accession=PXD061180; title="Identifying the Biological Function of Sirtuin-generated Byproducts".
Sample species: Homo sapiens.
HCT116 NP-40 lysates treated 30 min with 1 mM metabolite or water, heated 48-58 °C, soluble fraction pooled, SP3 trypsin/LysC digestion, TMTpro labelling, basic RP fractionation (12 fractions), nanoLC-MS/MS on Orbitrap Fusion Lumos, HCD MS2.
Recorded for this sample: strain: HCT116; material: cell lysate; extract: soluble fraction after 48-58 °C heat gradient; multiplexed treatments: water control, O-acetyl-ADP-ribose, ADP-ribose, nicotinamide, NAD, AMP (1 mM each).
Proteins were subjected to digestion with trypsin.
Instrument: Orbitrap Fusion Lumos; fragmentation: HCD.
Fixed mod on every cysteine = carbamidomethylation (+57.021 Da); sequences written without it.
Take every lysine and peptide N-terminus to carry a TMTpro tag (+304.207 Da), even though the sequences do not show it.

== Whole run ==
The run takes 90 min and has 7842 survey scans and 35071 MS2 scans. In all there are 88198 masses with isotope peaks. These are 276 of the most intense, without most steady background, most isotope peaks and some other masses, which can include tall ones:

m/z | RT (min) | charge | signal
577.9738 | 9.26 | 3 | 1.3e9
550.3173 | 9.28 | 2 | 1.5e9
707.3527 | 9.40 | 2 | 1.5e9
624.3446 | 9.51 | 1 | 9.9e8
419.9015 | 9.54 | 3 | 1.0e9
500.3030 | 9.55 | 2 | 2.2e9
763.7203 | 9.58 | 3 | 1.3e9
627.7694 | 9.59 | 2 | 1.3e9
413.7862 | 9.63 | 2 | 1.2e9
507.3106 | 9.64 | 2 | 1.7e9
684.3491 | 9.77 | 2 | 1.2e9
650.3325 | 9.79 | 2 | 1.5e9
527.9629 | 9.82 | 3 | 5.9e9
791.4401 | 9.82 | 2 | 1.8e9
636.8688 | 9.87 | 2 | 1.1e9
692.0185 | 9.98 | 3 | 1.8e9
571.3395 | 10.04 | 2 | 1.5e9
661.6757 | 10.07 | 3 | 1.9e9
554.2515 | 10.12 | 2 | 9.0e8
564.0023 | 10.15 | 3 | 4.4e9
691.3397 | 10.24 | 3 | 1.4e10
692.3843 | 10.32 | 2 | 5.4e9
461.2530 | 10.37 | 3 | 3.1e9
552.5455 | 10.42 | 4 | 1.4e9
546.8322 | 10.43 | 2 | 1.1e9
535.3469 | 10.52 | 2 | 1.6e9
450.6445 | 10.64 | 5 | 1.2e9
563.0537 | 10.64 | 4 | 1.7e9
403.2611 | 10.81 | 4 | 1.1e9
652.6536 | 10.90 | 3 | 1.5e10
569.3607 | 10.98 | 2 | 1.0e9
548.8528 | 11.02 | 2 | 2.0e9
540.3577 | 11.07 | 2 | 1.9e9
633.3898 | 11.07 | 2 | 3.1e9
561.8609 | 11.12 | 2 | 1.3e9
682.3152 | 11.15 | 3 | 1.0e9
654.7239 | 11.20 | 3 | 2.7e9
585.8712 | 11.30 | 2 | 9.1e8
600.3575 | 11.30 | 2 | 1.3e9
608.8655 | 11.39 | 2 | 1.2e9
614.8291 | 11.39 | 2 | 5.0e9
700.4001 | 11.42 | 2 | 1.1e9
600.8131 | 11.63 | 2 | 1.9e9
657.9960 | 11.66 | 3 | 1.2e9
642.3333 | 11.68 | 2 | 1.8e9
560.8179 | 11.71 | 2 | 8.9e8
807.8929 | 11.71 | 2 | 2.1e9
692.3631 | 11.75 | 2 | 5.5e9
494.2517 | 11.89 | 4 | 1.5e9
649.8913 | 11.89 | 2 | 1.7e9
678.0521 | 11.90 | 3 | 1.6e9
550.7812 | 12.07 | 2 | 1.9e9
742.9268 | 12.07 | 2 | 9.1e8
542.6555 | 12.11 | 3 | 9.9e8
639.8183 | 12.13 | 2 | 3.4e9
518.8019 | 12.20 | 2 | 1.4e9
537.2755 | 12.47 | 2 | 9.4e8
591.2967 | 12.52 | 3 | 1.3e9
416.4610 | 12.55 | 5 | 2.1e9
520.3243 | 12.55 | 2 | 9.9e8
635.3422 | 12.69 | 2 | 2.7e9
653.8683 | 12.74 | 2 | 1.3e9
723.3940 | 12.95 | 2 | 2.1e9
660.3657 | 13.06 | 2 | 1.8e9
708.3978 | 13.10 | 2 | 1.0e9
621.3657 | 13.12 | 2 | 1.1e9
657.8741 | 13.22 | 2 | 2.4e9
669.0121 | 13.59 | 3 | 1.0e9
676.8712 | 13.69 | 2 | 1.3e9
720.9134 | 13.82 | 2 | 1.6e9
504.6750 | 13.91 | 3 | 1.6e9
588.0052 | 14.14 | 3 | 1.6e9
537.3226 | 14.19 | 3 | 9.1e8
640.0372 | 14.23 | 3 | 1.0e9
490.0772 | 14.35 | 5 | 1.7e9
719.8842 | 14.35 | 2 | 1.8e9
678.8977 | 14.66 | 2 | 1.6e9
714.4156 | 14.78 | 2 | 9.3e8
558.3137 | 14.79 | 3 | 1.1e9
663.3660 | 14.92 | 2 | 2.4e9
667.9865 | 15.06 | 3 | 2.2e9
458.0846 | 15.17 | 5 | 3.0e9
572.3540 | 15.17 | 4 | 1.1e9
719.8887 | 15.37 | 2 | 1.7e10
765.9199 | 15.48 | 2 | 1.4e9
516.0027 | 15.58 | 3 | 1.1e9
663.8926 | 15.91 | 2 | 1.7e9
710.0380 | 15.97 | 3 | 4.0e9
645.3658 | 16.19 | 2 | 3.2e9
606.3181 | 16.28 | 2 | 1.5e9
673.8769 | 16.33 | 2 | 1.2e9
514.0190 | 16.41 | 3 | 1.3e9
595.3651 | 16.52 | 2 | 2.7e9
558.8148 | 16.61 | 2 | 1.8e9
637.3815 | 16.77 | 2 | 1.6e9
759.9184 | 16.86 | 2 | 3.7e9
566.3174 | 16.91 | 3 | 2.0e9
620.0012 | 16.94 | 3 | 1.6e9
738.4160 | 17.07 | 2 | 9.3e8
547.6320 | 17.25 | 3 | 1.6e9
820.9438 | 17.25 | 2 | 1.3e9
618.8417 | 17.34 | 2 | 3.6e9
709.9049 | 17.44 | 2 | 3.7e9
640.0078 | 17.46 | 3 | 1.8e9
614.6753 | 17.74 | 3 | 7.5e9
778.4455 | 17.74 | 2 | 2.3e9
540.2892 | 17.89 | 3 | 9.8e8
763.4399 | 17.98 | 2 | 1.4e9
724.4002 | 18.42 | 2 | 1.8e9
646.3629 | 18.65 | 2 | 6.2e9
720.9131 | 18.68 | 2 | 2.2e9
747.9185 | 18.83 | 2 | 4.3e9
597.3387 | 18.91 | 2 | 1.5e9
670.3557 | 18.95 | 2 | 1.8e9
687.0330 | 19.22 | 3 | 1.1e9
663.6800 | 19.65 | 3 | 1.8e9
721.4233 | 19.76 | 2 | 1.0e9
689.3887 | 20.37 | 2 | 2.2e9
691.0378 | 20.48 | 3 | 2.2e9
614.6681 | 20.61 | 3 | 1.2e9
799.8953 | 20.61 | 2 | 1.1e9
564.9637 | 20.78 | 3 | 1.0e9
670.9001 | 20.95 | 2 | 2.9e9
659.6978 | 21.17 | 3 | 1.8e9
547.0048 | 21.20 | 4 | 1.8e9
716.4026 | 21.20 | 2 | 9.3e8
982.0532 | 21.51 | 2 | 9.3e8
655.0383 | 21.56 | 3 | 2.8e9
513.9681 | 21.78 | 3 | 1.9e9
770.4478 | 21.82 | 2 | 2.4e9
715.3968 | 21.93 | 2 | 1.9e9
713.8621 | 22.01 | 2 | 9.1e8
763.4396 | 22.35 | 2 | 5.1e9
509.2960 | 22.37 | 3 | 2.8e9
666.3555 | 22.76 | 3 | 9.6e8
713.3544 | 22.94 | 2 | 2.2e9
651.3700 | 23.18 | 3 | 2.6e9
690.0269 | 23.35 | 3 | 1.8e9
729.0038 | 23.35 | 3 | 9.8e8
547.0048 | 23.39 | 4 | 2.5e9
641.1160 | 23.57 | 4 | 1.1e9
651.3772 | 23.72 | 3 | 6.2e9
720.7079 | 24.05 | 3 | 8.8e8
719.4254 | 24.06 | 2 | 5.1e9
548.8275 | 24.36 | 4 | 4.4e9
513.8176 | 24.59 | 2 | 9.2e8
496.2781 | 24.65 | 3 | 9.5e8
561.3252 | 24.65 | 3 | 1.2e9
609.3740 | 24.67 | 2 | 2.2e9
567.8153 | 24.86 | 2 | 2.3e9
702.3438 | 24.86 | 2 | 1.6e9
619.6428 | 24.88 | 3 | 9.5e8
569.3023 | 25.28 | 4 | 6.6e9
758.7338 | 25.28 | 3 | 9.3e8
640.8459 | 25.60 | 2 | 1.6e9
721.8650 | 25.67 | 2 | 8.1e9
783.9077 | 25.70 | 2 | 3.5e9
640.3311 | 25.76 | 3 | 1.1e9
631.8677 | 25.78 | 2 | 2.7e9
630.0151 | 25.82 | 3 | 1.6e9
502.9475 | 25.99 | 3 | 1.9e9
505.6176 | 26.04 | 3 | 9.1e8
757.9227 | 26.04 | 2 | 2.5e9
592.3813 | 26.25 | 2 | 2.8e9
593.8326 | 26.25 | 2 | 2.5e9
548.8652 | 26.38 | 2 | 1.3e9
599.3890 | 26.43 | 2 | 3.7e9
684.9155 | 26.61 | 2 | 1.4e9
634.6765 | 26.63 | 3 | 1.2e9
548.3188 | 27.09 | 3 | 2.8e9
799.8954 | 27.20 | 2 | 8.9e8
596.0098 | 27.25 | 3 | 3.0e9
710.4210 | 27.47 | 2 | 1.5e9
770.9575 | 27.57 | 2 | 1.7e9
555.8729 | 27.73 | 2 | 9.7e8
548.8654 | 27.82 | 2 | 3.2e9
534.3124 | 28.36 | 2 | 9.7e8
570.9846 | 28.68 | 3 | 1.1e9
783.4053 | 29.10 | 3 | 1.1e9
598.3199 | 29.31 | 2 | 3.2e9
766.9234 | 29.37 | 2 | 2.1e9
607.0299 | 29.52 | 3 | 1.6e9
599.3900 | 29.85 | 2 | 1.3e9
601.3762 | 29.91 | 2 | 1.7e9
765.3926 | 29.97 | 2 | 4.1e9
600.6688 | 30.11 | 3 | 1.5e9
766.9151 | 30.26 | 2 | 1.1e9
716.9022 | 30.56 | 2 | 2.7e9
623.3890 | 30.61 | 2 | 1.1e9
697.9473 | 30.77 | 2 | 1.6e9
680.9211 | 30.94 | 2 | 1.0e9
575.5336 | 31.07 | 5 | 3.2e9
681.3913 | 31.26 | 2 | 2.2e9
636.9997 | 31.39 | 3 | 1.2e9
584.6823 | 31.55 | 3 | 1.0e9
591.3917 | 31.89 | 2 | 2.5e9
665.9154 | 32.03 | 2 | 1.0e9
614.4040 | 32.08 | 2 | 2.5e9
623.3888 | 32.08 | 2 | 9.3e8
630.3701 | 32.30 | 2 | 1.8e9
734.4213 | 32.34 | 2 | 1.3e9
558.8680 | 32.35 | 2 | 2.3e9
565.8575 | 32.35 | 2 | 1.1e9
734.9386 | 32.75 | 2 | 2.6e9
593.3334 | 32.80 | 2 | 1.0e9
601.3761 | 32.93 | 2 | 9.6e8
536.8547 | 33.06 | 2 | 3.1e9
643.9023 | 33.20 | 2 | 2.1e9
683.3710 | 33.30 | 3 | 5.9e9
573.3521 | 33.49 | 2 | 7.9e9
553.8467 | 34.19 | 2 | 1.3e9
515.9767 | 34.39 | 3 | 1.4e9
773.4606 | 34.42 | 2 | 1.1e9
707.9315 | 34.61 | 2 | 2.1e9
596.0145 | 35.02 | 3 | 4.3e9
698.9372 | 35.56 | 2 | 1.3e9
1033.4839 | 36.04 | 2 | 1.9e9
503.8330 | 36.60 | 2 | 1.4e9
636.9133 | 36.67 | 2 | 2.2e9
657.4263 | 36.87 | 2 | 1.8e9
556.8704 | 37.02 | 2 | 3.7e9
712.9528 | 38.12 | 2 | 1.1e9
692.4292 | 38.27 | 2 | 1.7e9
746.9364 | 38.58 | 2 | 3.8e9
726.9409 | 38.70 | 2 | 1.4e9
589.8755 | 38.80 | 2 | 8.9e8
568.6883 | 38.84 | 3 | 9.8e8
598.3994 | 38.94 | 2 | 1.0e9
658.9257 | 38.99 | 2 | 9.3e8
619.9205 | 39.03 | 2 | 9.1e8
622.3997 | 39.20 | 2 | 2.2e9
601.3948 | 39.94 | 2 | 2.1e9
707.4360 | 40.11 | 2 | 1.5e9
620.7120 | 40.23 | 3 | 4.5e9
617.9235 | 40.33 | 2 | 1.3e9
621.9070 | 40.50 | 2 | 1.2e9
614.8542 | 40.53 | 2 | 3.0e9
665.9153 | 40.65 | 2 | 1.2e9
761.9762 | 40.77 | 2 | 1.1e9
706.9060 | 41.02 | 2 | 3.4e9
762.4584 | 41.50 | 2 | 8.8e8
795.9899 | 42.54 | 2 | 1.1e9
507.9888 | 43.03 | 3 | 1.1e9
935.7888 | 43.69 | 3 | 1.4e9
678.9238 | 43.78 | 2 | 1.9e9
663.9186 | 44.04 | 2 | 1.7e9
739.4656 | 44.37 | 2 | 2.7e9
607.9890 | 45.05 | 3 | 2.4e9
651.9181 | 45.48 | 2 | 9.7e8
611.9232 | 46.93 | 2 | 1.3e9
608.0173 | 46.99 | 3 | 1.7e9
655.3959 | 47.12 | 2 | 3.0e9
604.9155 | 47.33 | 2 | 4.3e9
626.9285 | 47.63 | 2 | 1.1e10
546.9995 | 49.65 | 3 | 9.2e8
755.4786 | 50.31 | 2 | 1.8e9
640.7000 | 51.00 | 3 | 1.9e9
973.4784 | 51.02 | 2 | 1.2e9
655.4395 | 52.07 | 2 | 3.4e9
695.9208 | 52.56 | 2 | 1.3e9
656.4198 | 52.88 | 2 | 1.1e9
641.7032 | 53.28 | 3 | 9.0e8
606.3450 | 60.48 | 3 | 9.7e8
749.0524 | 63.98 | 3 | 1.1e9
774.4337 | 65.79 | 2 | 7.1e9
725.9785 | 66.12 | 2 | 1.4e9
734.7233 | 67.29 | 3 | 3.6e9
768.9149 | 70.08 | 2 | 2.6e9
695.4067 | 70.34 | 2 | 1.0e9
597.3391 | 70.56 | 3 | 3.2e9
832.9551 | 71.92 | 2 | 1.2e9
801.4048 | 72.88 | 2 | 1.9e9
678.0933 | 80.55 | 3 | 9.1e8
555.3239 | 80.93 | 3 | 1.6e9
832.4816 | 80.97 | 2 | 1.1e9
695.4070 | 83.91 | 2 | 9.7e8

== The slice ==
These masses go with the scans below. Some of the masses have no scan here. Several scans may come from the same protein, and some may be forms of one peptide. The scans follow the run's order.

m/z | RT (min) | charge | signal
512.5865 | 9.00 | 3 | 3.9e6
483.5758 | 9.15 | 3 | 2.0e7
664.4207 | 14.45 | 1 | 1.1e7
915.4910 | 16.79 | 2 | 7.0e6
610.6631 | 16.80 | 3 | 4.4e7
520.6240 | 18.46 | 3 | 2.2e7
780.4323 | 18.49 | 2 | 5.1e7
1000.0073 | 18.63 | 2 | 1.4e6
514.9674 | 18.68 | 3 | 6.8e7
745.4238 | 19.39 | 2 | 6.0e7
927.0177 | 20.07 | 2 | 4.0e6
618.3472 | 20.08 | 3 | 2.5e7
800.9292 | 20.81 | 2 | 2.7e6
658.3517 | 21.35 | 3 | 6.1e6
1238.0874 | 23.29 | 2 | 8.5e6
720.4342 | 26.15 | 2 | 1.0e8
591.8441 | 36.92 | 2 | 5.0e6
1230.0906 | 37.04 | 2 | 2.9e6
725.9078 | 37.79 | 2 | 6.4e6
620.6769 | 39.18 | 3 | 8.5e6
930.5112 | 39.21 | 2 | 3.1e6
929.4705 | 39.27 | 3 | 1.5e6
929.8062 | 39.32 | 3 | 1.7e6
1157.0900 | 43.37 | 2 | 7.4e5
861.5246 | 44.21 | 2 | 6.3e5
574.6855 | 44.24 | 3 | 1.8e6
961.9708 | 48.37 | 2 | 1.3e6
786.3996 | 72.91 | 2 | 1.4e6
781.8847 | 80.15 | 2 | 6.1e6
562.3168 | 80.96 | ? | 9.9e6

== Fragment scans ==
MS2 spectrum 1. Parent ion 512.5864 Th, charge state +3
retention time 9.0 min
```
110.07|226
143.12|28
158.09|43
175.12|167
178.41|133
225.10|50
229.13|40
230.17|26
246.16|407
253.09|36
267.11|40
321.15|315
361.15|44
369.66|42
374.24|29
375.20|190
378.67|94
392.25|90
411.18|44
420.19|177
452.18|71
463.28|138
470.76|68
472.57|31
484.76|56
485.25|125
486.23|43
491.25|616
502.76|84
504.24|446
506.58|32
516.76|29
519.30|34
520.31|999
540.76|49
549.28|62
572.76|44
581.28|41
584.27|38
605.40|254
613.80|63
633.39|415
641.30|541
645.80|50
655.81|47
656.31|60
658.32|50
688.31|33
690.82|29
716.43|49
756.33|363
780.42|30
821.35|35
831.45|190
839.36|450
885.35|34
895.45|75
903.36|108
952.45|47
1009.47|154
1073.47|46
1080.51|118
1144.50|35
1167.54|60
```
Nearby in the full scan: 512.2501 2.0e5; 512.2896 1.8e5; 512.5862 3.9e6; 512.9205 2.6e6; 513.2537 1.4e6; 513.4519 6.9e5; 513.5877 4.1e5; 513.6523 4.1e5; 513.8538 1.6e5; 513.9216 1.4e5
Assignments:
175.12 y1 +R
246.16 y2 +A
375.20 y3 +E
504.24 y4 +E
641.30 y5 +H
321.15 y5^2+
756.33 y6 +D
378.67 y6^2+
903.36 y7 +M(ox)
452.18 y7^2+
1073.47 y9 +GI
1144.50 y10 +A
572.76 y10^2+
392.25 b1 +S
463.28 b2 +A
520.31 b3 +G
633.39 b4 +I
780.42 b5 +M(ox)
895.45 b6 +D
516.76 b7^2+ +H
581.28 b8^2+ +E
645.80 b9^2+ +E
158.09 y1-NH3
229.13 y2-NH3
486.23 y4-H2O
369.66 y6-H2O^2+
839.36 y7-CH4SO
885.35 y7-H2O
420.19 y7-CH4SO^2+
952.45 y8-CH4SO
1009.47 y9-CH4SO
1080.51 y10-CH4SO
540.76 y10-CH4SO^2+
716.43 b5-CH4SO
831.45 b6-CH4SO
605.40 a4
491.25 prec-CH4SO^3+
506.58 prec-H2O^3+
225.10 DH-CO internal
253.09 DH internal
267.11 HE internal
110.07 imm. H
First choice: SAGIM(ox)DHEEAR 99%
Protein: Small ribosomal subunit protein uS8 (RPS15A, P62244)

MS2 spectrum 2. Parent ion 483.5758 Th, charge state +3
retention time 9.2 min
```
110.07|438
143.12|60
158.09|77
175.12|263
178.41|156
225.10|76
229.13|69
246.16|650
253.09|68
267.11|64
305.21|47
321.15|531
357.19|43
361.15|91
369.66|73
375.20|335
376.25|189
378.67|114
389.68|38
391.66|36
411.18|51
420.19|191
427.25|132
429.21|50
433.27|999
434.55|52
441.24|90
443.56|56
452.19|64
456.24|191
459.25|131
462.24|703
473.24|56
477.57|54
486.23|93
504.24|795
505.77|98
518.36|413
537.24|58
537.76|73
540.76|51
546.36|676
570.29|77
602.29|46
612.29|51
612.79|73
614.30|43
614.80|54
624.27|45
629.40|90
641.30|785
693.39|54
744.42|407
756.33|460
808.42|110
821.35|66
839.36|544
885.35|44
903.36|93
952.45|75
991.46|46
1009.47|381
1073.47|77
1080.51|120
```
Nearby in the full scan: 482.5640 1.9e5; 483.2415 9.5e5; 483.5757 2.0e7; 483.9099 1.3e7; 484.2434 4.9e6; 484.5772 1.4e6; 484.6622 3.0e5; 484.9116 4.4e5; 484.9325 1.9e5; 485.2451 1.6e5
Relative to scan 1, the neutral mass is about 87.03 Da lighter. Shared peaks include that scan's y4, y5, y5^2+, y6, y6^2+, y7, y7^2+ and y9. Shifted by that mass: scan 1's b2 to 376.25 (b1 here), b3 to 433.27 (b2 here), b4 to 546.36 (b3 here), b5 to 693.39 (b4 here), b6 to 808.42 (b5 here).
Assignments:
175.12 y1 +R
246.16 y2 +A
375.20 y3 +E
504.24 y4 +E
641.30 y5 +H
321.15 y5^2+
756.33 y6 +D
378.67 y6^2+
903.36 y7 +M(ox)
452.19 y7^2+
1073.47 y9 +GI
537.24 y9^2+
376.25 b1 +A
433.27 b2 +G
546.36 b3 +I
693.39 b4 +M(ox)
808.42 b5 +D
473.24 b6^2+ +H
537.76 b7^2+ +E
602.29 b8^2+ +E
158.09 y1-NH3
229.13 y2-NH3
357.19 y3-H2O
486.23 y4-H2O
624.27 y5-NH3
369.66 y6-H2O^2+
839.36 y7-CH4SO
885.35 y7-H2O
420.19 y7-CH4SO^2+
952.45 y8-CH4SO
1009.47 y9-CH4SO
629.40 b4-CH4SO
744.42 b5-CH4SO
518.36 a3
462.24 prec-CH4SO^3+
477.57 prec-H2O^3+
225.10 DH-CO internal
253.09 DH internal
267.11 HE internal
110.07 imm. H
305.21 intact tag
First choice: AGIM(ox)DHEEAR 99%
Protein: Small ribosomal subunit protein uS8 (RPS15A, P62244)

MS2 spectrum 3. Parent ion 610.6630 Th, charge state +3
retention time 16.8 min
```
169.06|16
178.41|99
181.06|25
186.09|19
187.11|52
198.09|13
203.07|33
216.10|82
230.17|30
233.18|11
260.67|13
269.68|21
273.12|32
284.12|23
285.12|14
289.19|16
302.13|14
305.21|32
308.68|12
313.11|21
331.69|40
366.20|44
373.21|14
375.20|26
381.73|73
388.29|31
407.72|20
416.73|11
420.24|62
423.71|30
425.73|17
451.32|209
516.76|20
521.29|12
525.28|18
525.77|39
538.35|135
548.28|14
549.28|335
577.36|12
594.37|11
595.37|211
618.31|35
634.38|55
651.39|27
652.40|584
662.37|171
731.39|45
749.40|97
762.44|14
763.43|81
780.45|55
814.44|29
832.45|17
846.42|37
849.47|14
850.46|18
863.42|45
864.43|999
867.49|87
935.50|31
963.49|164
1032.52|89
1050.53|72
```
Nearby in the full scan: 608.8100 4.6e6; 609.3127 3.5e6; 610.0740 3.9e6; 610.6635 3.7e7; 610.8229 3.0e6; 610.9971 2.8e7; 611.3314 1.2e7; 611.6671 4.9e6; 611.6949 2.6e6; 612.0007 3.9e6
Assignments:
451.32 y1 +K
538.35 y2 +S
269.68 y2^2+
595.37 y3 +G
652.40 y4 +G
780.45 y5 +Q
867.49 y6 +S
420.24 b1 +D
549.28 b2 +E
662.37 b3 +L
749.40 b4 +S
864.43 b5 +D
963.49 b6 +V
1050.53 b7 +S
260.67 y2-H2O^2+
577.36 y3-H2O
289.19 y3-H2O^2+
634.38 y4-H2O
762.44 y5-H2O
763.43 y5-NH3
381.73 y5-H2O^2+
849.47 y6-H2O
850.46 y6-NH3
425.73 y6-NH3^2+
731.39 b4-H2O
846.42 b5-H2O
1032.52 b7-H2O
521.29 a2
935.50 a6
186.09 QG internal
187.11 VS internal
198.09 SQ-H2O internal
203.07 SD internal
216.10 SQ internal
273.12 SQG internal
284.12 SDV-H2O internal
302.13 SDV internal
305.21 intact tag
First choice: DELSDVSQGGSK 99%
Protein: C-Jun-amino-terminal kinase-interacting protein 4 (SPAG9, O60271)

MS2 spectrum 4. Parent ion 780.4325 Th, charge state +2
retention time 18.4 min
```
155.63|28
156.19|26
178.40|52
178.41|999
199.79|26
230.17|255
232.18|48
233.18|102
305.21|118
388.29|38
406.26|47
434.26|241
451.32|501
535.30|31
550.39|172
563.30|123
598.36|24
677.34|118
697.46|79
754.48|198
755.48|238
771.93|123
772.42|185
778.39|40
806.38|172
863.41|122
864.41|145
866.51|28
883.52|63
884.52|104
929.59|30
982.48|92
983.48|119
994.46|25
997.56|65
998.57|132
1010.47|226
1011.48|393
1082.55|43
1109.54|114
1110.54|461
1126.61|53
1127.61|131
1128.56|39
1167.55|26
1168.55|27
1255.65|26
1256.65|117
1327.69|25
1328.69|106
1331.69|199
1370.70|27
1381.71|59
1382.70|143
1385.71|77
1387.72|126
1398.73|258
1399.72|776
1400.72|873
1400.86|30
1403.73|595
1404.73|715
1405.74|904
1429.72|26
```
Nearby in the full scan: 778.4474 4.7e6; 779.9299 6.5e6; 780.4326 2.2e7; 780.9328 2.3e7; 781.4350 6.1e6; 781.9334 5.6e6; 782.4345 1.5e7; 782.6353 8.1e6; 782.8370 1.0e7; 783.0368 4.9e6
Assignments:
451.32 y1 +K
550.39 y2 +V
697.46 y3 +F
754.48 y4 +G
883.52 y5 +E
997.56 y6 +N
1126.61 y7 +E
434.26 b1 +E
563.30 b2 +E
677.34 b3 +N
806.38 b4 +E
863.41 b5 +G
1010.47 b6 +F
1109.54 b7 +V
406.26 a1
535.30 a2
778.39 a4
982.48 a6
305.21 intact tag
First choice: EENEGFVK 99%
Protein: C-Jun-amino-terminal kinase-interacting protein 4 (SPAG9, O60271)

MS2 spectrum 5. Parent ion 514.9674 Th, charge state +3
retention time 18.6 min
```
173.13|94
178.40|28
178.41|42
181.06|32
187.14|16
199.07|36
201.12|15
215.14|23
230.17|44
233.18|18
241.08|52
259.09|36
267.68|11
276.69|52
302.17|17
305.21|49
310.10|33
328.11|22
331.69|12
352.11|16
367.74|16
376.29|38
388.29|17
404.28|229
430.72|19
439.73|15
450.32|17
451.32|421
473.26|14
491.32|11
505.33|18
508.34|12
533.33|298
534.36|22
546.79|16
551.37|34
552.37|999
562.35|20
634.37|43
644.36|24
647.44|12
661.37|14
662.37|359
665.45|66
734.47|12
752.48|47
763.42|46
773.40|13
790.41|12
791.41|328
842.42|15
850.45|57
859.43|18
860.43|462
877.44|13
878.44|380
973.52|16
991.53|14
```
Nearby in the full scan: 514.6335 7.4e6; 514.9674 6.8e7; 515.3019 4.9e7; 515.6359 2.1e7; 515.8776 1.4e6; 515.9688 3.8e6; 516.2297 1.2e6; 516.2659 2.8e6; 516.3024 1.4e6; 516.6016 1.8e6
Assignments:
451.32 y1 +K
552.37 y2 +T
276.69 y2^2+
665.45 y3 +I
752.48 y4 +S
404.28 b1 +V
533.33 b2 +E
662.37 b3 +E
791.41 b4 +E
878.44 b5 +S
991.53 b6 +I
534.36 y2-H2O
267.68 y2-H2O^2+
647.44 y3-H2O
734.47 y4-H2O
367.74 y4-H2O^2+
644.36 b3-H2O
773.40 b4-H2O
860.43 b5-H2O
973.52 b6-H2O
376.29 a1
505.33 a2
634.37 a3
763.42 a4
850.45 a5
173.13 SI-CO internal
187.14 IT-CO internal
201.12 SI internal
215.14 IT internal
241.08 EE-H2O internal
259.09 EE internal
302.17 SIT internal
305.21 intact tag
First choice: VEEESITK 99%
Protein: CAP-Gly domain-containing linker protein 2 (CLIP2, Q9UDT6) (or a close relative)

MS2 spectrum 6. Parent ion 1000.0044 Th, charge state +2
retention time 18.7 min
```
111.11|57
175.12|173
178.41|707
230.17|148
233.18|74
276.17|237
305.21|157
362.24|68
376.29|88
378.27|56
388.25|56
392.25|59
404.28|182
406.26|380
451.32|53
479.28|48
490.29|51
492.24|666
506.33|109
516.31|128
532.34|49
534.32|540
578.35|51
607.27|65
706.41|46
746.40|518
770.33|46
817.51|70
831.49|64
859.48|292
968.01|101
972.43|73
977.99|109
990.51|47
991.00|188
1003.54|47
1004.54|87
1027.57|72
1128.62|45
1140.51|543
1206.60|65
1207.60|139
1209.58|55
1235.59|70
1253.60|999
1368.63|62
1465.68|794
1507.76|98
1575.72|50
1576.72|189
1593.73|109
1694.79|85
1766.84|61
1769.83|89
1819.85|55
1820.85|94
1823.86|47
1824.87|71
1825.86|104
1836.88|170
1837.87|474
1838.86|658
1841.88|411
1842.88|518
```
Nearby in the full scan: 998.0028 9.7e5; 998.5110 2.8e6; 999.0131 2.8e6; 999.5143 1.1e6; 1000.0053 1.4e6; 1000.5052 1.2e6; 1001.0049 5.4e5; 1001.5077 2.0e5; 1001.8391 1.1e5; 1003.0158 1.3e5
Assignments:
175.12 y1 +R
276.17 y2 +T
492.24 y4 +SE
607.27 y5 +D
770.33 y6 +Y
972.43 y8 +TT
1140.51 y10 +PA
1253.60 y11 +L
1368.63 y12 +D
1465.68 y13 +P
1593.73 y14 +Q
406.26 b1 +T
534.32 b2 +Q
746.40 b4 +PD
859.48 b5 +L
1027.57 b7 +PA
1128.62 b8 +T
1507.76 b11 +TYD
1824.87 b14 +SET
1235.59 y11-H2O
1575.72 y14-H2O
1576.72 y14-NH3
516.31 b2-H2O
378.27 a1
506.33 a2
831.49 a5
991.00 prec-H2O^2+
305.21 intact tag
1825.86 b14 13C
First choice: TQPDLPATTYDSETR 99%
Protein: E3 ubiquitin-protein ligase RFWD3 (RFWD3, Q6PCD5)

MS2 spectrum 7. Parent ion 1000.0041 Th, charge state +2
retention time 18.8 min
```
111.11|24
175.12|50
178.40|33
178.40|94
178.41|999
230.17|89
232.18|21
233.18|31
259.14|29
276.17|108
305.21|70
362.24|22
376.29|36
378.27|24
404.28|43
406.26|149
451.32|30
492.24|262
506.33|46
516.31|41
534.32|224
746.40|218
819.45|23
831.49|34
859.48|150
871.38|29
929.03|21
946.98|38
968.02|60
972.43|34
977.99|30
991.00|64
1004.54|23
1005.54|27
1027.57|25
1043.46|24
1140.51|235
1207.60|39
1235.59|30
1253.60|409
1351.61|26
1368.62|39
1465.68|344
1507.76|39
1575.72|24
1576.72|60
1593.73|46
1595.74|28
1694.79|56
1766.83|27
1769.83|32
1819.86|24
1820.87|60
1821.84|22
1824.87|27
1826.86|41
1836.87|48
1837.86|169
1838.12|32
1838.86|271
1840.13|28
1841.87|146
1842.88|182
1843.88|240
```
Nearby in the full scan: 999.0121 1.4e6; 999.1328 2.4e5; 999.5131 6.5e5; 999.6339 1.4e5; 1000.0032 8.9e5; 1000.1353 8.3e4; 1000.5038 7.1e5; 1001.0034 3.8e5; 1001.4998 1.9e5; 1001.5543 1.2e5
The same precursor as scan 6 and at about the same time. The peaks in common include scan 6's y2, y4, y8, y10, y11, y12, y13 and y14.
Assignments:
175.12 y1 +R
276.17 y2 +T
492.24 y4 +SE
871.38 y7 +TYD
972.43 y8 +T
1043.46 y9 +A
1140.51 y10 +P
1253.60 y11 +L
1368.62 y12 +D
1465.68 y13 +P
1593.73 y14 +Q
406.26 b1 +T
534.32 b2 +Q
746.40 b4 +PD
859.48 b5 +L
1027.57 b7 +PA
1507.76 b11
1824.87 b14 +SET
259.14 y2-NH3
1235.59 y11-H2O
1351.61 y12-NH3
1575.72 y14-H2O
1576.72 y14-NH3
516.31 b2-H2O
378.27 a1
506.33 a2
831.49 a5
991.00 prec-H2O^2+
305.21 intact tag
First choice: TQPDLPATTYDSETR 99%
Protein: E3 ubiquitin-protein ligase RFWD3 (RFWD3, Q6PCD5)

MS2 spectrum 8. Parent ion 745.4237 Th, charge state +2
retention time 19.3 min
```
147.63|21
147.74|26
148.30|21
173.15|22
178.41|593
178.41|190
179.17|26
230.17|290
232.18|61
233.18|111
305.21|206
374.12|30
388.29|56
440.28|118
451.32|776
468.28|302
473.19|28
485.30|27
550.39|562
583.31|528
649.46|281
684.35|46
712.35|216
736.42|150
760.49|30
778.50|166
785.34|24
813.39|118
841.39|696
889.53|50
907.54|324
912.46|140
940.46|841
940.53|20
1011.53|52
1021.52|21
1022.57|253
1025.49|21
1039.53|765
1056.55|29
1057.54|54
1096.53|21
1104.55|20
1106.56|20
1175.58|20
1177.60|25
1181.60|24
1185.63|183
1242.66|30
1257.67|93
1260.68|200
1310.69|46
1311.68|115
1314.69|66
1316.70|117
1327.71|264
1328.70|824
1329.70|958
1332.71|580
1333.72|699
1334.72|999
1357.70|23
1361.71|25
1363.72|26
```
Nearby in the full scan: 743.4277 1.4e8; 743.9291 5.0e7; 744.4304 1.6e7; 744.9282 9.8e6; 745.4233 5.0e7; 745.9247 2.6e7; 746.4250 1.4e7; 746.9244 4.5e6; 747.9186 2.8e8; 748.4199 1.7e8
Assignments:
451.32 y1 +K
550.39 y2 +V
649.46 y3 +V
778.50 y4 +E
907.54 y5 +E
1022.57 y6 +D
468.28 b1 +Y
583.31 b2 +D
712.35 b3 +E
841.39 b4 +E
940.46 b5 +V
1039.53 b6 +V
760.49 y4-H2O
889.53 y5-H2O
1021.52 b6-H2O
440.28 a1
684.35 a3
813.39 a4
912.46 a5
1011.53 a6
736.42 prec-H2O^2+
374.12 DEE internal
473.19 DEEV internal
305.21 intact tag
First choice: YDEEVVK 99%
Protein: C-Jun-amino-terminal kinase-interacting protein 4 (SPAG9, O60271) (or a close relative)

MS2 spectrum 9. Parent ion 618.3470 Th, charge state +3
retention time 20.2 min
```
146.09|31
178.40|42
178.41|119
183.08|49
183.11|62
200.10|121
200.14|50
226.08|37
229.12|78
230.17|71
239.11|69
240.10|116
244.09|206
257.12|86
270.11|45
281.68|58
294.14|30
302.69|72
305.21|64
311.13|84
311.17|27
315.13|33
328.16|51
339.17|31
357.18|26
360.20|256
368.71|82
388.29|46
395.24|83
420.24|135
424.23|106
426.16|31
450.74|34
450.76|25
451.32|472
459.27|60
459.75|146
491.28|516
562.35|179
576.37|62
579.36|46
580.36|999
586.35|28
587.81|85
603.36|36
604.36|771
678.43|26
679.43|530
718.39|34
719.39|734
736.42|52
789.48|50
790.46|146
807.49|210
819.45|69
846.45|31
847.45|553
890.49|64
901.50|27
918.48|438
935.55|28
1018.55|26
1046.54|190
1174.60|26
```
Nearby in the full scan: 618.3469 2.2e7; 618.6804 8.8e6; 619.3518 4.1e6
Assignments:
451.32 y1 +K
580.36 y2 +E
679.43 y3 +V
807.49 y4 +Q
935.55 y5 +Q
420.24 b1 +D
491.28 b2 +A
604.36 b3 +L
719.39 b4 +D
847.45 b5 +Q
918.48 b6 +A
1046.54 b7 +Q
1174.60 b8 +Q
562.35 y2-H2O
281.68 y2-H2O^2+
789.48 y4-H2O
790.46 y4-NH3
395.24 y4-H2O^2+
459.27 y5-H2O^2+
586.35 b3-H2O
576.37 a3
819.45 a5
890.49 a6
1018.55 a7
200.10 QA internal
229.12 LD internal
244.09 DQ internal
257.12 QQ internal
315.13 DQA internal
328.16 QAQ internal
357.18 LDQ internal
305.21 intact tag
First choice: DALDQAQQVEK 99%
Protein: CAP-Gly domain-containing linker protein 2 (CLIP2, Q9UDT6)

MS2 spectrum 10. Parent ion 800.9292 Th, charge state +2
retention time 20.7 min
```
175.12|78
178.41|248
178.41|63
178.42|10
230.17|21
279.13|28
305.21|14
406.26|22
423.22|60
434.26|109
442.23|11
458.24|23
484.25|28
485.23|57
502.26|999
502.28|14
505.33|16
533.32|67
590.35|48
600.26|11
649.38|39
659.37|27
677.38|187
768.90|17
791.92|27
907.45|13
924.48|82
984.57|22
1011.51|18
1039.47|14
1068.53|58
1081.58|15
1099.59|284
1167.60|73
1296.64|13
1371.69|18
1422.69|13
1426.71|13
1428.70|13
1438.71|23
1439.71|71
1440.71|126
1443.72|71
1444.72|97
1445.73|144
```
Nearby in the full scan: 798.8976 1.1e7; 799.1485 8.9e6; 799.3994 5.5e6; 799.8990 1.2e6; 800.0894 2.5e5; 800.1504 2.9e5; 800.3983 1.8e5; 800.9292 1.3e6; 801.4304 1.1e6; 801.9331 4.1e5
Assignments:
175.12 y1 +R
502.26 y4 +PTE
924.48 y8
1011.51 y9 +S
1068.53 y10 +G
1167.60 y11 +V
434.26 b1 +E
533.32 b2 +V
590.35 b3 +G
677.38 b4 +S
984.57 b7 +PPL
1099.59 b8 +D
484.25 y4-H2O
485.23 y4-NH3
600.26 y5-NH3
907.45 y8-NH3
659.37 b4-H2O
1081.58 b8-H2O
406.26 a1
505.33 a2
649.38 a4
791.92 prec-H2O^2+
423.22 PPLD internal
305.21 intact tag
First choice: EVGSPPLDPTER 99%
Protein: KIF-binding protein (KIFBP, Q96EK5)

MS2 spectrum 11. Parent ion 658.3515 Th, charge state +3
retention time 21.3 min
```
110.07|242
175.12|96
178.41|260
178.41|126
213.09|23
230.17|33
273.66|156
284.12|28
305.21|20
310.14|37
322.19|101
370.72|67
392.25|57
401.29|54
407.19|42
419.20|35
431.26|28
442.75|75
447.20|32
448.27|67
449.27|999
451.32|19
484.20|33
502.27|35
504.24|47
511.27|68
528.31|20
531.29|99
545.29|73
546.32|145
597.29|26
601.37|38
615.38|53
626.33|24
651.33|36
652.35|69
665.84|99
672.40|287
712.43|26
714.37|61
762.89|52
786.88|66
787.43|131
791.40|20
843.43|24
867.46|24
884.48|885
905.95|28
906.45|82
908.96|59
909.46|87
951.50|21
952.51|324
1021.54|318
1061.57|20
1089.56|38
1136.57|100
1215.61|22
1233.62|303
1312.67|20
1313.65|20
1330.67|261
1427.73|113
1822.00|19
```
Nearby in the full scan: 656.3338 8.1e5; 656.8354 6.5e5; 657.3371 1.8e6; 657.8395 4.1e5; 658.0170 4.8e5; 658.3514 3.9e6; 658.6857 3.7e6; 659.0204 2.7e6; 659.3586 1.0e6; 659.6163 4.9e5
Assignments:
175.12 y1 +R
401.29 y3 +IL
601.37 y5 +AE
672.40 y6 +A
787.43 y7 +D
884.48 y8 +P
442.75 y8^2+
1021.54 y9 +H
511.27 y9^2+
1136.57 y10 +D
1233.62 y11 +P
1330.67 y12 +P
665.84 y12^2+
1427.73 y13 +P
714.37 y13^2+
762.89 y14^2+ +P
791.40 y15^2+ +G
392.25 b1 +S
449.27 b2 +G
546.32 b3 +P
952.51 b7
1089.56 b8 +H
545.29 b8^2+
651.33 b10^2+ +PD
786.88 b13^2+ +AAE
843.43 b14^2+ +I
867.46 y8-NH3
502.27 y9-H2O^2+
1215.61 y11-H2O
1312.67 y12-H2O
1313.65 y12-NH3
431.26 b2-H2O
528.31 b3-H2O
1061.57 a8
652.35 prec-H2O^3+
213.09 PD internal
284.12 PDA internal
310.14 PPD internal
407.19 PPPD internal
447.20 PPDH internal
484.20 PDAAE internal
504.24 PPPPD internal
597.29 PDAAEI internal
110.07 imm. H
305.21 intact tag
First choice: SGPPPPDHPDAAEILR 99%
Protein: CAP-Gly domain-containing linker protein 2 (CLIP2, Q9UDT6)

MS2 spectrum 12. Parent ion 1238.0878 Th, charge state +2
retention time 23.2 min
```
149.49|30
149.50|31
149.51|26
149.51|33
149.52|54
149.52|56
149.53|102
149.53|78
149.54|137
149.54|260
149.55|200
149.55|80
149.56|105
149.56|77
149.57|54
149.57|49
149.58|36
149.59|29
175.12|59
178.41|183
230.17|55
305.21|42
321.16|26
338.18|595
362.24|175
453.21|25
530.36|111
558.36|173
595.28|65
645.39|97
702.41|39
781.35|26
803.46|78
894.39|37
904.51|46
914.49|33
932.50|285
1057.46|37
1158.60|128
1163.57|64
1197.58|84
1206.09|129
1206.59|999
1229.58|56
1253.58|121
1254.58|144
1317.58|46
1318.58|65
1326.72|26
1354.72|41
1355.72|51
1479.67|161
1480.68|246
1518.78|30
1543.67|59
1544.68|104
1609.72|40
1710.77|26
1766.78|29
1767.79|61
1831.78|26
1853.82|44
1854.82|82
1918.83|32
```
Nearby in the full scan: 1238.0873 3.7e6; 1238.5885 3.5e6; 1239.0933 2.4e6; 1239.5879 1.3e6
Assignments:
175.12 y1 +R
338.18 y2 +Y
453.21 y3 +D
595.28 y5 +AA
1317.58 y11
1543.67 y13 +PE
362.24 b1 +G
558.36 b3 +PV
645.39 b4 +S
702.41 b5 +G
803.46 b6 +T
932.50 b7 +E
1158.60 b9 +PE
1354.72 b11 +PV
321.16 y2-NH3
894.39 y8-CH4SO
1057.46 y9-CH4SO
1253.58 y11-CH4SO
1479.67 y13-CH4SO
1766.78 y16-CH4SO
1853.82 y17-CH4SO
914.49 b7-H2O
530.36 a3
904.51 a7
1326.72 a11
1206.09 prec-CH4SO^2+
1229.58 prec-NH3^2+
305.21 intact tag
1254.58 y11-CH4SO 13C
1318.58 y11 13C
1355.72 b11 13C
1480.68 y13-CH4SO 13C
1544.68 y13 13C
1767.79 y16-CH4SO 13C
1854.82 y17-CH4SO 13C
First choice: GPVSGTEPEPVYSM(ox)EAADYR 99%
Protein: Src substrate cortactin (CTTN, Q14247)

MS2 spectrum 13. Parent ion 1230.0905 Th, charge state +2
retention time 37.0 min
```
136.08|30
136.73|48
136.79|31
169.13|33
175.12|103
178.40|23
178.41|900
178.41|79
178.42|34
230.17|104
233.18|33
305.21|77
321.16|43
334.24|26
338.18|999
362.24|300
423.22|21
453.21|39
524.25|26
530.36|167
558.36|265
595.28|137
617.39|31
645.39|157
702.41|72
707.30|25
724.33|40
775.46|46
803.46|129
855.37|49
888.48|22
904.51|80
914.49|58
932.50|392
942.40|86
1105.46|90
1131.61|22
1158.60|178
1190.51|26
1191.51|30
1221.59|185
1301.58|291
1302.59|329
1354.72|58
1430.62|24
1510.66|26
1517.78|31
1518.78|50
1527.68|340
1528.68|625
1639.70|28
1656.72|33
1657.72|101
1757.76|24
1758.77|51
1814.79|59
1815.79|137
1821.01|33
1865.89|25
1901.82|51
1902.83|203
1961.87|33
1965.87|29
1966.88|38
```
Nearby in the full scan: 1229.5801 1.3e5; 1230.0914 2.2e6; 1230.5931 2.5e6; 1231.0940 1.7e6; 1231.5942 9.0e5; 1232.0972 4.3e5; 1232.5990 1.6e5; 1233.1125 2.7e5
Against scan 12, the neutral mass is about 15.99 Da lighter. Shared peaks include scan 12's b6, b7, b9, b11, y1, y2, y3 and y5. Moved by the same mass: that scan's y11 to 1301.58, y13 to 1527.68.
Assignments:
175.12 y1 +R
338.18 y2 +Y
453.21 y3 +D
524.25 y4 +A
595.28 y5 +A
724.33 y6 +E
855.37 y7 +M
942.40 y8 +S
1105.46 y9 +Y
1301.58 y11 +PV
1430.62 y12 +E
1527.68 y13 +P
1656.72 y14 +E
1757.76 y15 +T
1814.79 y16 +G
1901.82 y17 +S
362.24 b1 +G
558.36 b3 +PV
645.39 b4 +S
702.41 b5 +G
803.46 b6 +T
932.50 b7 +E
1158.60 b9 +PE
1354.72 b11 +PV
1517.78 b12 +Y
321.16 y2-NH3
707.30 y6-NH3
1510.66 y13-NH3
1639.70 y14-NH3
914.49 b7-H2O
334.24 a1
530.36 a3
617.39 a4
775.46 a6
904.51 a7
1221.59 prec-NH3^2+
423.22 PEPV internal
136.08 imm. Y
305.21 intact tag
1302.59 y11 13C
1518.78 b12 13C
1528.68 y13 13C
First choice: GPVSGTEPEPVYSMEAADYR 99%
Protein: Src substrate cortactin (CTTN, Q14247)

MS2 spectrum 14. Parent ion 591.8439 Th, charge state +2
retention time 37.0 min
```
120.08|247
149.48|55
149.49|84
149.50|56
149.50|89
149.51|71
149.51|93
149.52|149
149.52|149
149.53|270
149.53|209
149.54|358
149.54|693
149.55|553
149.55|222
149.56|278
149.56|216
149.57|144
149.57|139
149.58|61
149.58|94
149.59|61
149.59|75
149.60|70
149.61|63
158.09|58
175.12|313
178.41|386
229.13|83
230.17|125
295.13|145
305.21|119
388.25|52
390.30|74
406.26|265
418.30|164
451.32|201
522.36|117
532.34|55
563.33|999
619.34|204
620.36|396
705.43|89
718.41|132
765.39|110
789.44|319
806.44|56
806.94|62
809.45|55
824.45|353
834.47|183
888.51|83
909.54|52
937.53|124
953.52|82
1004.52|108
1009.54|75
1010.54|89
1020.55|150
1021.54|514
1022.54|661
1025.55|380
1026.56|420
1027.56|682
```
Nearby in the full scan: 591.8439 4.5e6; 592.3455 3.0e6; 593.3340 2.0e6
Assignments:
175.12 y1 +R
563.33 y5
765.39 y7 +SD
418.30 b1 +I
620.36 b3 +SD
824.45 b5 +FG
937.53 b6 +L
158.09 y1-NH3
229.13 y2-NH3
806.44 b5-H2O
390.30 a1
909.54 a6
120.08 imm. F
305.21 intact tag
First choice: ISDFGLAR 99%
Protein: Interleukin-1 receptor-associated kinase 4 (IRAK4, Q9NWZ3)

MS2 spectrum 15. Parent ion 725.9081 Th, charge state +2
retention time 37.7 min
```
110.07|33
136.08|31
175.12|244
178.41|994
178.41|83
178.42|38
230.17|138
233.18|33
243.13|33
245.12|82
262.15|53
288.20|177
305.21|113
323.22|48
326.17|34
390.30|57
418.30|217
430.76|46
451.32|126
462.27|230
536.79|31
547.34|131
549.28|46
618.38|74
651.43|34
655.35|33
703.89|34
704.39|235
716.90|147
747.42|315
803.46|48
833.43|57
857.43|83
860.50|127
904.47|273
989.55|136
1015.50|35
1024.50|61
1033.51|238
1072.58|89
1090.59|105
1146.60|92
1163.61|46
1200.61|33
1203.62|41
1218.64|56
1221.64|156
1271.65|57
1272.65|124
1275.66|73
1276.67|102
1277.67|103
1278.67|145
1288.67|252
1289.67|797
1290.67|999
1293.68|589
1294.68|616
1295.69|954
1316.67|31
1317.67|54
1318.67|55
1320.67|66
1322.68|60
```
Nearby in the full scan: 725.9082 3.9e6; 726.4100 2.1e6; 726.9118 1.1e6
Assignments:
175.12 y1 +R
262.15 y2 +S
462.27 y4 +TV
704.39 y6 +LE
833.43 y7 +E
904.47 y8 +A
1033.51 y9 +E
418.30 b1 +L
547.34 b2 +E
618.38 b3 +A
747.42 b4 +E
860.50 b5 +L
989.55 b6 +E
1090.59 b7 +T
245.12 y2-NH3
1015.50 y9-H2O
1072.58 b7-H2O
390.30 a1
716.90 prec-H2O^2+
305.21 intact tag
First choice: LEAELETVSR 99%
Protein: CAP-Gly domain-containing linker protein 2 (CLIP2, Q9UDT6)

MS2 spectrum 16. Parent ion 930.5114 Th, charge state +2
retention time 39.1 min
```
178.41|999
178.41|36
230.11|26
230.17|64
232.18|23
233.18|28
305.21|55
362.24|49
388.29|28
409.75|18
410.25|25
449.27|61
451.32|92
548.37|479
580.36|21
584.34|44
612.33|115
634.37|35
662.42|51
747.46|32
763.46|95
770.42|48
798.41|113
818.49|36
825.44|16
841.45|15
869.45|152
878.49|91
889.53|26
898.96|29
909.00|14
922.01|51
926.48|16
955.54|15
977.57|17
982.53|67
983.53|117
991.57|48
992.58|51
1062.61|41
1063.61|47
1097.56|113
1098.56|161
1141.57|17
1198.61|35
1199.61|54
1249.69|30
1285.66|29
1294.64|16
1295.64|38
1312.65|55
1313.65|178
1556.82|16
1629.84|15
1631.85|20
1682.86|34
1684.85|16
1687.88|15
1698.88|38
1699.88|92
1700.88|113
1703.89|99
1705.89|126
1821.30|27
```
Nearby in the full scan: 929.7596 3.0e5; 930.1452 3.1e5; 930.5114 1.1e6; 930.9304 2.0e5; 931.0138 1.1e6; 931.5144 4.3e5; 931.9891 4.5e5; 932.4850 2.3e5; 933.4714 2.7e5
Assignments:
451.32 y1 +K
548.37 y2 +P
662.42 y3 +N
763.46 y4 +T
878.49 y5 +D
991.57 y6 +I
1062.61 y7 +A
362.24 b1 +G
449.27 b2 +S
612.33 b3 +Y
798.41 b4 +W
869.45 b5 +A
982.53 b6 +I
1097.56 b7 +D
1198.61 b8 +T
1312.65 b9 +N
1294.64 b9-H2O
584.34 a3
770.42 a4
841.45 a5
305.21 intact tag
992.58 y6 13C
1063.61 y7 13C
First choice: GSYWAIDTNPK 99%
Protein: Forkhead box protein J3 (FOXJ3, Q9UPW0)
Probable co-eluting peptide: LSELAASTSVQEQNTTDEEK (3+), giving y2 580.36, b3 634.37, b4 747.46, b5 818.49, b6 889.53

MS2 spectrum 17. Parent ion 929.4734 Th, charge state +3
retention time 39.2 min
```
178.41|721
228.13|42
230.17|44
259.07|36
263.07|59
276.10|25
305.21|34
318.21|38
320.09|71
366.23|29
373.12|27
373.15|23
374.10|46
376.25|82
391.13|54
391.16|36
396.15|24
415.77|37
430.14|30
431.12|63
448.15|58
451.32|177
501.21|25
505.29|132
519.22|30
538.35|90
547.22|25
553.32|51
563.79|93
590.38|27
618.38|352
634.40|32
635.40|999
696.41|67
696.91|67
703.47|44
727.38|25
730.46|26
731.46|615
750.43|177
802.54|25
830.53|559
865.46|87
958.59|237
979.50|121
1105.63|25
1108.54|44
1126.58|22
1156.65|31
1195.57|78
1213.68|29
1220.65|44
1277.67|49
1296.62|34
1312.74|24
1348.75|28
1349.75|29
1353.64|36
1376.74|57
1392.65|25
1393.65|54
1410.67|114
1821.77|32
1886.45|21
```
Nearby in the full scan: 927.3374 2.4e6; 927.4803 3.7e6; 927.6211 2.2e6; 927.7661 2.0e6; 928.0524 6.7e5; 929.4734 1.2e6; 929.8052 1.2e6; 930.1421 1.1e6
Assignments:
451.32 y1 +K
538.35 y2 +S
635.40 y3 +P
318.21 y3^2+
750.43 y4 +D
865.46 y5 +D
979.50 y6 +N
1108.54 y7 +E
1195.57 y8 +S
1296.62 y9 +T
1353.64 y10 +G
1410.67 y11 +G
376.25 b1 +A
505.29 b2 +E
618.38 b3 +L
731.46 b4 +L
830.53 b5 +V
958.59 b6 +Q
1105.63 b7 +M(ox)
1220.65 b8 +D
1277.67 b9 +G
1376.74 b10 +V
1392.65 y11-H2O
1393.65 y11-NH3
1156.65 b8-CH4SO
1213.68 b9-CH4SO
1312.74 b10-CH4SO
590.38 a3
703.47 a4
802.54 a5
1348.75 a10
228.13 VQ internal
263.07 M(ox)D internal
276.10 QM(ox) internal
320.09 M(ox)DG internal
391.13 QM(ox)D internal
448.15 QM(ox)DG internal
305.21 intact tag
1349.75 a10 13C
First choice: AELLVQM(ox)DGVGGTSENDDPSK 99%
Protein: Katanin p60 ATPase-containing subunit A1 (KATNA1, O75449)

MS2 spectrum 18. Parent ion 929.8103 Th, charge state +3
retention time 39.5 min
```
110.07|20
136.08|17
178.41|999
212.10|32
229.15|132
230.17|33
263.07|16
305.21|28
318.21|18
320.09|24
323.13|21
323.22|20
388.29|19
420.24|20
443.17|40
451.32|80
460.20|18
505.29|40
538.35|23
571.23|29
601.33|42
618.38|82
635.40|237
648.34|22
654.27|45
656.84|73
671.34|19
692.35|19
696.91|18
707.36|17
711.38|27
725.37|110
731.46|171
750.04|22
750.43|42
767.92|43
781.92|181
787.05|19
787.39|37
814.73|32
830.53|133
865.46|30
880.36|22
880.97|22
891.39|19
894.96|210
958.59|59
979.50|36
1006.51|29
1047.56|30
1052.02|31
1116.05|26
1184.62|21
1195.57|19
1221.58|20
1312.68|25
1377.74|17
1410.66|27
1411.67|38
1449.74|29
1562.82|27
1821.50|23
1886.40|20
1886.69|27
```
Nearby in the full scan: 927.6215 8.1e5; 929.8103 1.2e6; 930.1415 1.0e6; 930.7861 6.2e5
Assignments:
451.32 y1 +K
538.35 y2 +S
635.40 y3 +P
318.21 y3^2+
750.43 y4 +D
865.46 y5 +D
979.50 y6 +N
1195.57 y8 +SE
1410.66 y11 +GGT
505.29 b2 +AE
618.38 b3 +L
731.46 b4 +L
830.53 b5 +V
958.59 b6 +Q
320.09 M(ox)DG internal
305.21 intact tag
1411.67 y11 13C
First choice: AELLVQM(ox)DGVGGTSENDDPSK as its M+1 isotope 99%
Protein: Katanin p60 ATPase-containing subunit A1 (KATNA1, O75449)

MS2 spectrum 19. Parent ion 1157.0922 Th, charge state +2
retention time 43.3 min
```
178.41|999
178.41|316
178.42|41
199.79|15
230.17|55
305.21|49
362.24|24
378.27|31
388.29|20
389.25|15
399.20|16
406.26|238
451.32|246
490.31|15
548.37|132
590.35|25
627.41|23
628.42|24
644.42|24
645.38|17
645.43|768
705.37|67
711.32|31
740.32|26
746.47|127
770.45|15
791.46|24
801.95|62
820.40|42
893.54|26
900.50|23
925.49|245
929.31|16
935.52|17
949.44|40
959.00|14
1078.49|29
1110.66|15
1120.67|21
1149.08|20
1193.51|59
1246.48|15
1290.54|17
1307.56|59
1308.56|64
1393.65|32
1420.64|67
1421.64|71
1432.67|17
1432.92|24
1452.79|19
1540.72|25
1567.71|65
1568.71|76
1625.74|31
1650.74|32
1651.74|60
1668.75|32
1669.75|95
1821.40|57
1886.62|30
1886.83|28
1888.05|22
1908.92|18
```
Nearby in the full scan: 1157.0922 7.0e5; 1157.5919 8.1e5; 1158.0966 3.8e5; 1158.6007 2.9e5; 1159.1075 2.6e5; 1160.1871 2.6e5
Assignments: nothing assigned
First choice: unknown

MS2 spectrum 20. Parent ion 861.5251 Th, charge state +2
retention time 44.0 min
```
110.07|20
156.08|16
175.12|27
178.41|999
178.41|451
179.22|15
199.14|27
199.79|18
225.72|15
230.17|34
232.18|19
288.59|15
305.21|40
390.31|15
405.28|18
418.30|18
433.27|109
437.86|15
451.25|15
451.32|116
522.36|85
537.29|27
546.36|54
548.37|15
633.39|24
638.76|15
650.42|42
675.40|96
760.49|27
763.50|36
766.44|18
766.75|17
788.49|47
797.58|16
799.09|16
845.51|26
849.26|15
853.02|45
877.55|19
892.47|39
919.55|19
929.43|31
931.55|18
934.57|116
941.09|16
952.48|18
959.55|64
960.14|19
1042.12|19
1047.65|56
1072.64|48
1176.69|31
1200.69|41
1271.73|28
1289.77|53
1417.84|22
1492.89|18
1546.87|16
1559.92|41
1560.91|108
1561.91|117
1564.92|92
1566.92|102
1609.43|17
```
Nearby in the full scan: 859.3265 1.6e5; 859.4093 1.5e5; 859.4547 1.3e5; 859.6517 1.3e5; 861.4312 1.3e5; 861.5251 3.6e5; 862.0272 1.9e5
Assignments:
451.32 y1 +K
522.36 y2 +A
650.42 y3 +Q
763.50 y4 +L
877.55 y5 +N
934.57 y6 +G
1047.65 y7 +L
1176.69 y8 +E
1289.77 y9 +L
433.27 b1 +Q
546.36 b2 +L
675.40 b3 +E
788.49 b4 +L
845.51 b5 +G
959.55 b6 +N
1072.64 b7 +L
1200.69 b8 +Q
1271.73 b9 +A
633.39 y3-NH3
405.28 a1
760.49 a4
931.55 a6
853.02 prec-NH3^2+
305.21 intact tag
First choice: QLELGNLQAK 99%
Protein: CAP-Gly domain-containing linker protein 2 (CLIP2, Q9UDT6)

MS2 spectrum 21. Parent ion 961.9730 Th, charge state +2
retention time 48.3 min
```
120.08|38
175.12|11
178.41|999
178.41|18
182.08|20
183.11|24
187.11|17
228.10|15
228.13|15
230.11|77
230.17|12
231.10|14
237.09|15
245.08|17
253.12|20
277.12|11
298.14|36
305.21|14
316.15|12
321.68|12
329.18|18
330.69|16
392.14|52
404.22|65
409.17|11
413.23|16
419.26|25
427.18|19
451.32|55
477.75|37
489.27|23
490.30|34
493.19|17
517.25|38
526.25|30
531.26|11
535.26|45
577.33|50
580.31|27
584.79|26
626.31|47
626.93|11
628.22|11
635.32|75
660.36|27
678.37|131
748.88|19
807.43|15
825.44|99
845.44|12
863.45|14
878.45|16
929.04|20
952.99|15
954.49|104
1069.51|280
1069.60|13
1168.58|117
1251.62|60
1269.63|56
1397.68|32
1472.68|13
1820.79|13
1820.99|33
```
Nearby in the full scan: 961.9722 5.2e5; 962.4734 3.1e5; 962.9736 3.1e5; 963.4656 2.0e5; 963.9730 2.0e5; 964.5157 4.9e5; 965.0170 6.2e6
Assignments:
182.08 y1 +Y
253.12 y2 +A
427.18 y4 +SS
526.25 y5 +V
419.26 b1 +N
490.30 b2 +A
577.33 b3 +S
678.37 b4 +T
825.44 b5 +F
954.49 b6 +E
1069.51 b7 +D
1168.58 b8 +V
1269.63 b9 +T
1397.68 b10 +Q
409.17 y4-H2O
660.36 b4-H2O
807.43 b5-H2O
1251.62 b9-H2O
298.14 DVT-H2O internal
316.15 DVT internal
329.18 VTQ internal
392.14 FED internal
493.19 TFED internal
120.08 imm. F
305.21 intact tag
First choice: NASTFEDVTQVSSAY 99%
Protein: Src substrate cortactin (CTTN, Q14247)

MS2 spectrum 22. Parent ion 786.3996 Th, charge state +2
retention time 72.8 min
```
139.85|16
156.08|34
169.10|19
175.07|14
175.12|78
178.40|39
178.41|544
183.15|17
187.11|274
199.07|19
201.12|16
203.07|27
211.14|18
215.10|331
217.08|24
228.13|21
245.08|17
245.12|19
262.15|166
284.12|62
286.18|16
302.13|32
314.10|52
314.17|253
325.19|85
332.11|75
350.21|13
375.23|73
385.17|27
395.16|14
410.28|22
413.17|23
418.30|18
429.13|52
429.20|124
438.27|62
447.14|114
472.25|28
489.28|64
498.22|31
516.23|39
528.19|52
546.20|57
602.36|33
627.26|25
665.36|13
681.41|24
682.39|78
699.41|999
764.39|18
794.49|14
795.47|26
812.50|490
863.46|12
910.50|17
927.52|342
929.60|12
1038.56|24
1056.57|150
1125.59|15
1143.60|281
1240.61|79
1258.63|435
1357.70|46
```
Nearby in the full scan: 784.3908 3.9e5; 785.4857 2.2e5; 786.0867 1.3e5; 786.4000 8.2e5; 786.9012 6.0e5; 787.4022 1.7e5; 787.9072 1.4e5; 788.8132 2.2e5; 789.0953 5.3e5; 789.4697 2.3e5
Assignments: nothing assigned
First choice: unknown

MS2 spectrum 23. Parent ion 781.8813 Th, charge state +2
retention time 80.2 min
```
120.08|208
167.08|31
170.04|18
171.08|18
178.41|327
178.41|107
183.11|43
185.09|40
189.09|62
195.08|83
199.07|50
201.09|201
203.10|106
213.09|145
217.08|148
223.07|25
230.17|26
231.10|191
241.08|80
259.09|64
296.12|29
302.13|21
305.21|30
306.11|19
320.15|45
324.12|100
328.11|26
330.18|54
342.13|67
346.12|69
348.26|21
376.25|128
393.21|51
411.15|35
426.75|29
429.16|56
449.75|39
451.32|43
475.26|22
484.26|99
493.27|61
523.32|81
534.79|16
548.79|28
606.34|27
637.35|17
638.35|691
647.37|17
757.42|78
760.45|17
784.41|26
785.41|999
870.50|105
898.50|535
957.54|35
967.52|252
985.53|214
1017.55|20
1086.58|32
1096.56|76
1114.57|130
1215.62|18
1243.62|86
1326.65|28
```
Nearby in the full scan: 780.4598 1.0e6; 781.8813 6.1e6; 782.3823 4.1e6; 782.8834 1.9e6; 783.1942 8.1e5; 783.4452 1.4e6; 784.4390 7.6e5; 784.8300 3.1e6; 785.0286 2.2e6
Assignments:
320.15 y3 +TEA
376.25 b1 +A
523.32 b2 +F
638.35 b3 +D
785.41 b4 +F
898.50 b5 +L
985.53 b6 +S
1114.57 b7 +E
1243.62 b8 +E
201.09 y2-H2O
302.13 y3-H2O
967.52 b6-H2O
1096.56 b7-H2O
1326.65 b9-H2O
348.26 a1
757.42 a4
870.50 a5
957.54 a6
1086.58 a7
1215.62 a8
189.09 SE-CO internal
199.07 SE-H2O internal
203.10 ET-CO internal
213.09 ET-H2O internal
217.08 SE internal
231.10 ET internal
241.08 EE-H2O internal
259.09 EE internal
328.11 SEE-H2O internal
346.12 SEE internal
120.08 imm. F
305.21 intact tag
First choice: AFDFLSEETEA 99%
Protein: C-Jun-amino-terminal kinase-interacting protein 4 (SPAG9, O60271)

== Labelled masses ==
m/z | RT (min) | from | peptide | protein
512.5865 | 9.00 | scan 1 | SAGIM(ox)DHEEAR | RPS15A
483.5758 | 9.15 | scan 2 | AGIM(ox)DHEEAR | RPS15A
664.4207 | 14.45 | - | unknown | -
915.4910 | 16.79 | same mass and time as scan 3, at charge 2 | DELSDVSQGGSK | SPAG9
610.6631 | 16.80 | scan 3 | DELSDVSQGGSK | SPAG9
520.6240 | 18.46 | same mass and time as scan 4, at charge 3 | EENEGFVK | SPAG9
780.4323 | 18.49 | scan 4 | EENEGFVK | SPAG9
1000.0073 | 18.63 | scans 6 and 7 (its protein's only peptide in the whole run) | TQPDLPATTYDSETR | RFWD3 (rests on one peptide)
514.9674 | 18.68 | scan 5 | VEEESITK | CLIP2 (or a close relative)
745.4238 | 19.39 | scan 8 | YDEEVVK | SPAG9 (or a close relative)
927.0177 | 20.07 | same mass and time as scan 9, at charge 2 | DALDQAQQVEK | CLIP2
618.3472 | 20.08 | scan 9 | DALDQAQQVEK | CLIP2
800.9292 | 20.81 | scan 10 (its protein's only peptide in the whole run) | EVGSPPLDPTER | KIFBP (rests on one peptide)
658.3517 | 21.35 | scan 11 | SGPPPPDHPDAAEILR | CLIP2
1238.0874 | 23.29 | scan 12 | GPVSGTEPEPVYSM(ox)EAADYR | CTTN
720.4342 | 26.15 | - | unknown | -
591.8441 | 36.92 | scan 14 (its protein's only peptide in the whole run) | ISDFGLAR | IRAK4 (rests on one peptide)
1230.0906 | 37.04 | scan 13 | GPVSGTEPEPVYSMEAADYR | CTTN
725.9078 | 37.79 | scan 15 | LEAELETVSR | CLIP2
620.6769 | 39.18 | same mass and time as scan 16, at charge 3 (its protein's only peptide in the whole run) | GSYWAIDTNPK | FOXJ3 (rests on one peptide)
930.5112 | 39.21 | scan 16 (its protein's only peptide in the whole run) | GSYWAIDTNPK | FOXJ3 (rests on one peptide)
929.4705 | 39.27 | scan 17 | AELLVQM(ox)DGVGGTSENDDPSK | KATNA1
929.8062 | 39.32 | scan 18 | AELLVQM(ox)DGVGGTSENDDPSK as its M+1 isotope | KATNA1
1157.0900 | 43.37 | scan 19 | unknown | -
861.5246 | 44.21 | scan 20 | QLELGNLQAK | CLIP2
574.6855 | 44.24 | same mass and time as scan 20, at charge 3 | QLELGNLQAK | CLIP2
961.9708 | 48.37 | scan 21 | NASTFEDVTQVSSAY | CTTN
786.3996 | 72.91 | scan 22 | unknown | -
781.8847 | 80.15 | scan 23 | AFDFLSEETEA | SPAG9
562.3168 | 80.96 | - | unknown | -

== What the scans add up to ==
- Scans 1 and 2: 2 peptides of Small ribosomal subunit protein uS8 (RPS15A, P62244). These scans cover residues 107-117 of its 130 residues.
- Scans 3, 4, 8 and 23: 4 peptides of C-Jun-amino-terminal kinase-interacting protein 4 (SPAG9, O60271). These scans cover residues 42-48, 262-273, 296-303 and 606-616 of its 1321 residues. 1 of the peptides could also come from a close relative.
- Scans 5, 9, 11, 15 and 20: 5 peptides of CAP-Gly domain-containing linker protein 2 (CLIP2, Q9UDT6). These scans cover residues 449-456, 529-544, 661-670, 877-886 and 999-1009 of its 1046 residues. 1 of the peptides could also come from a close relative.
- Scans 12, 13 and 21: 2 peptides of Src substrate cortactin (CTTN, Q14247). These scans cover residues 320-334 and 435-454 of its 550 residues.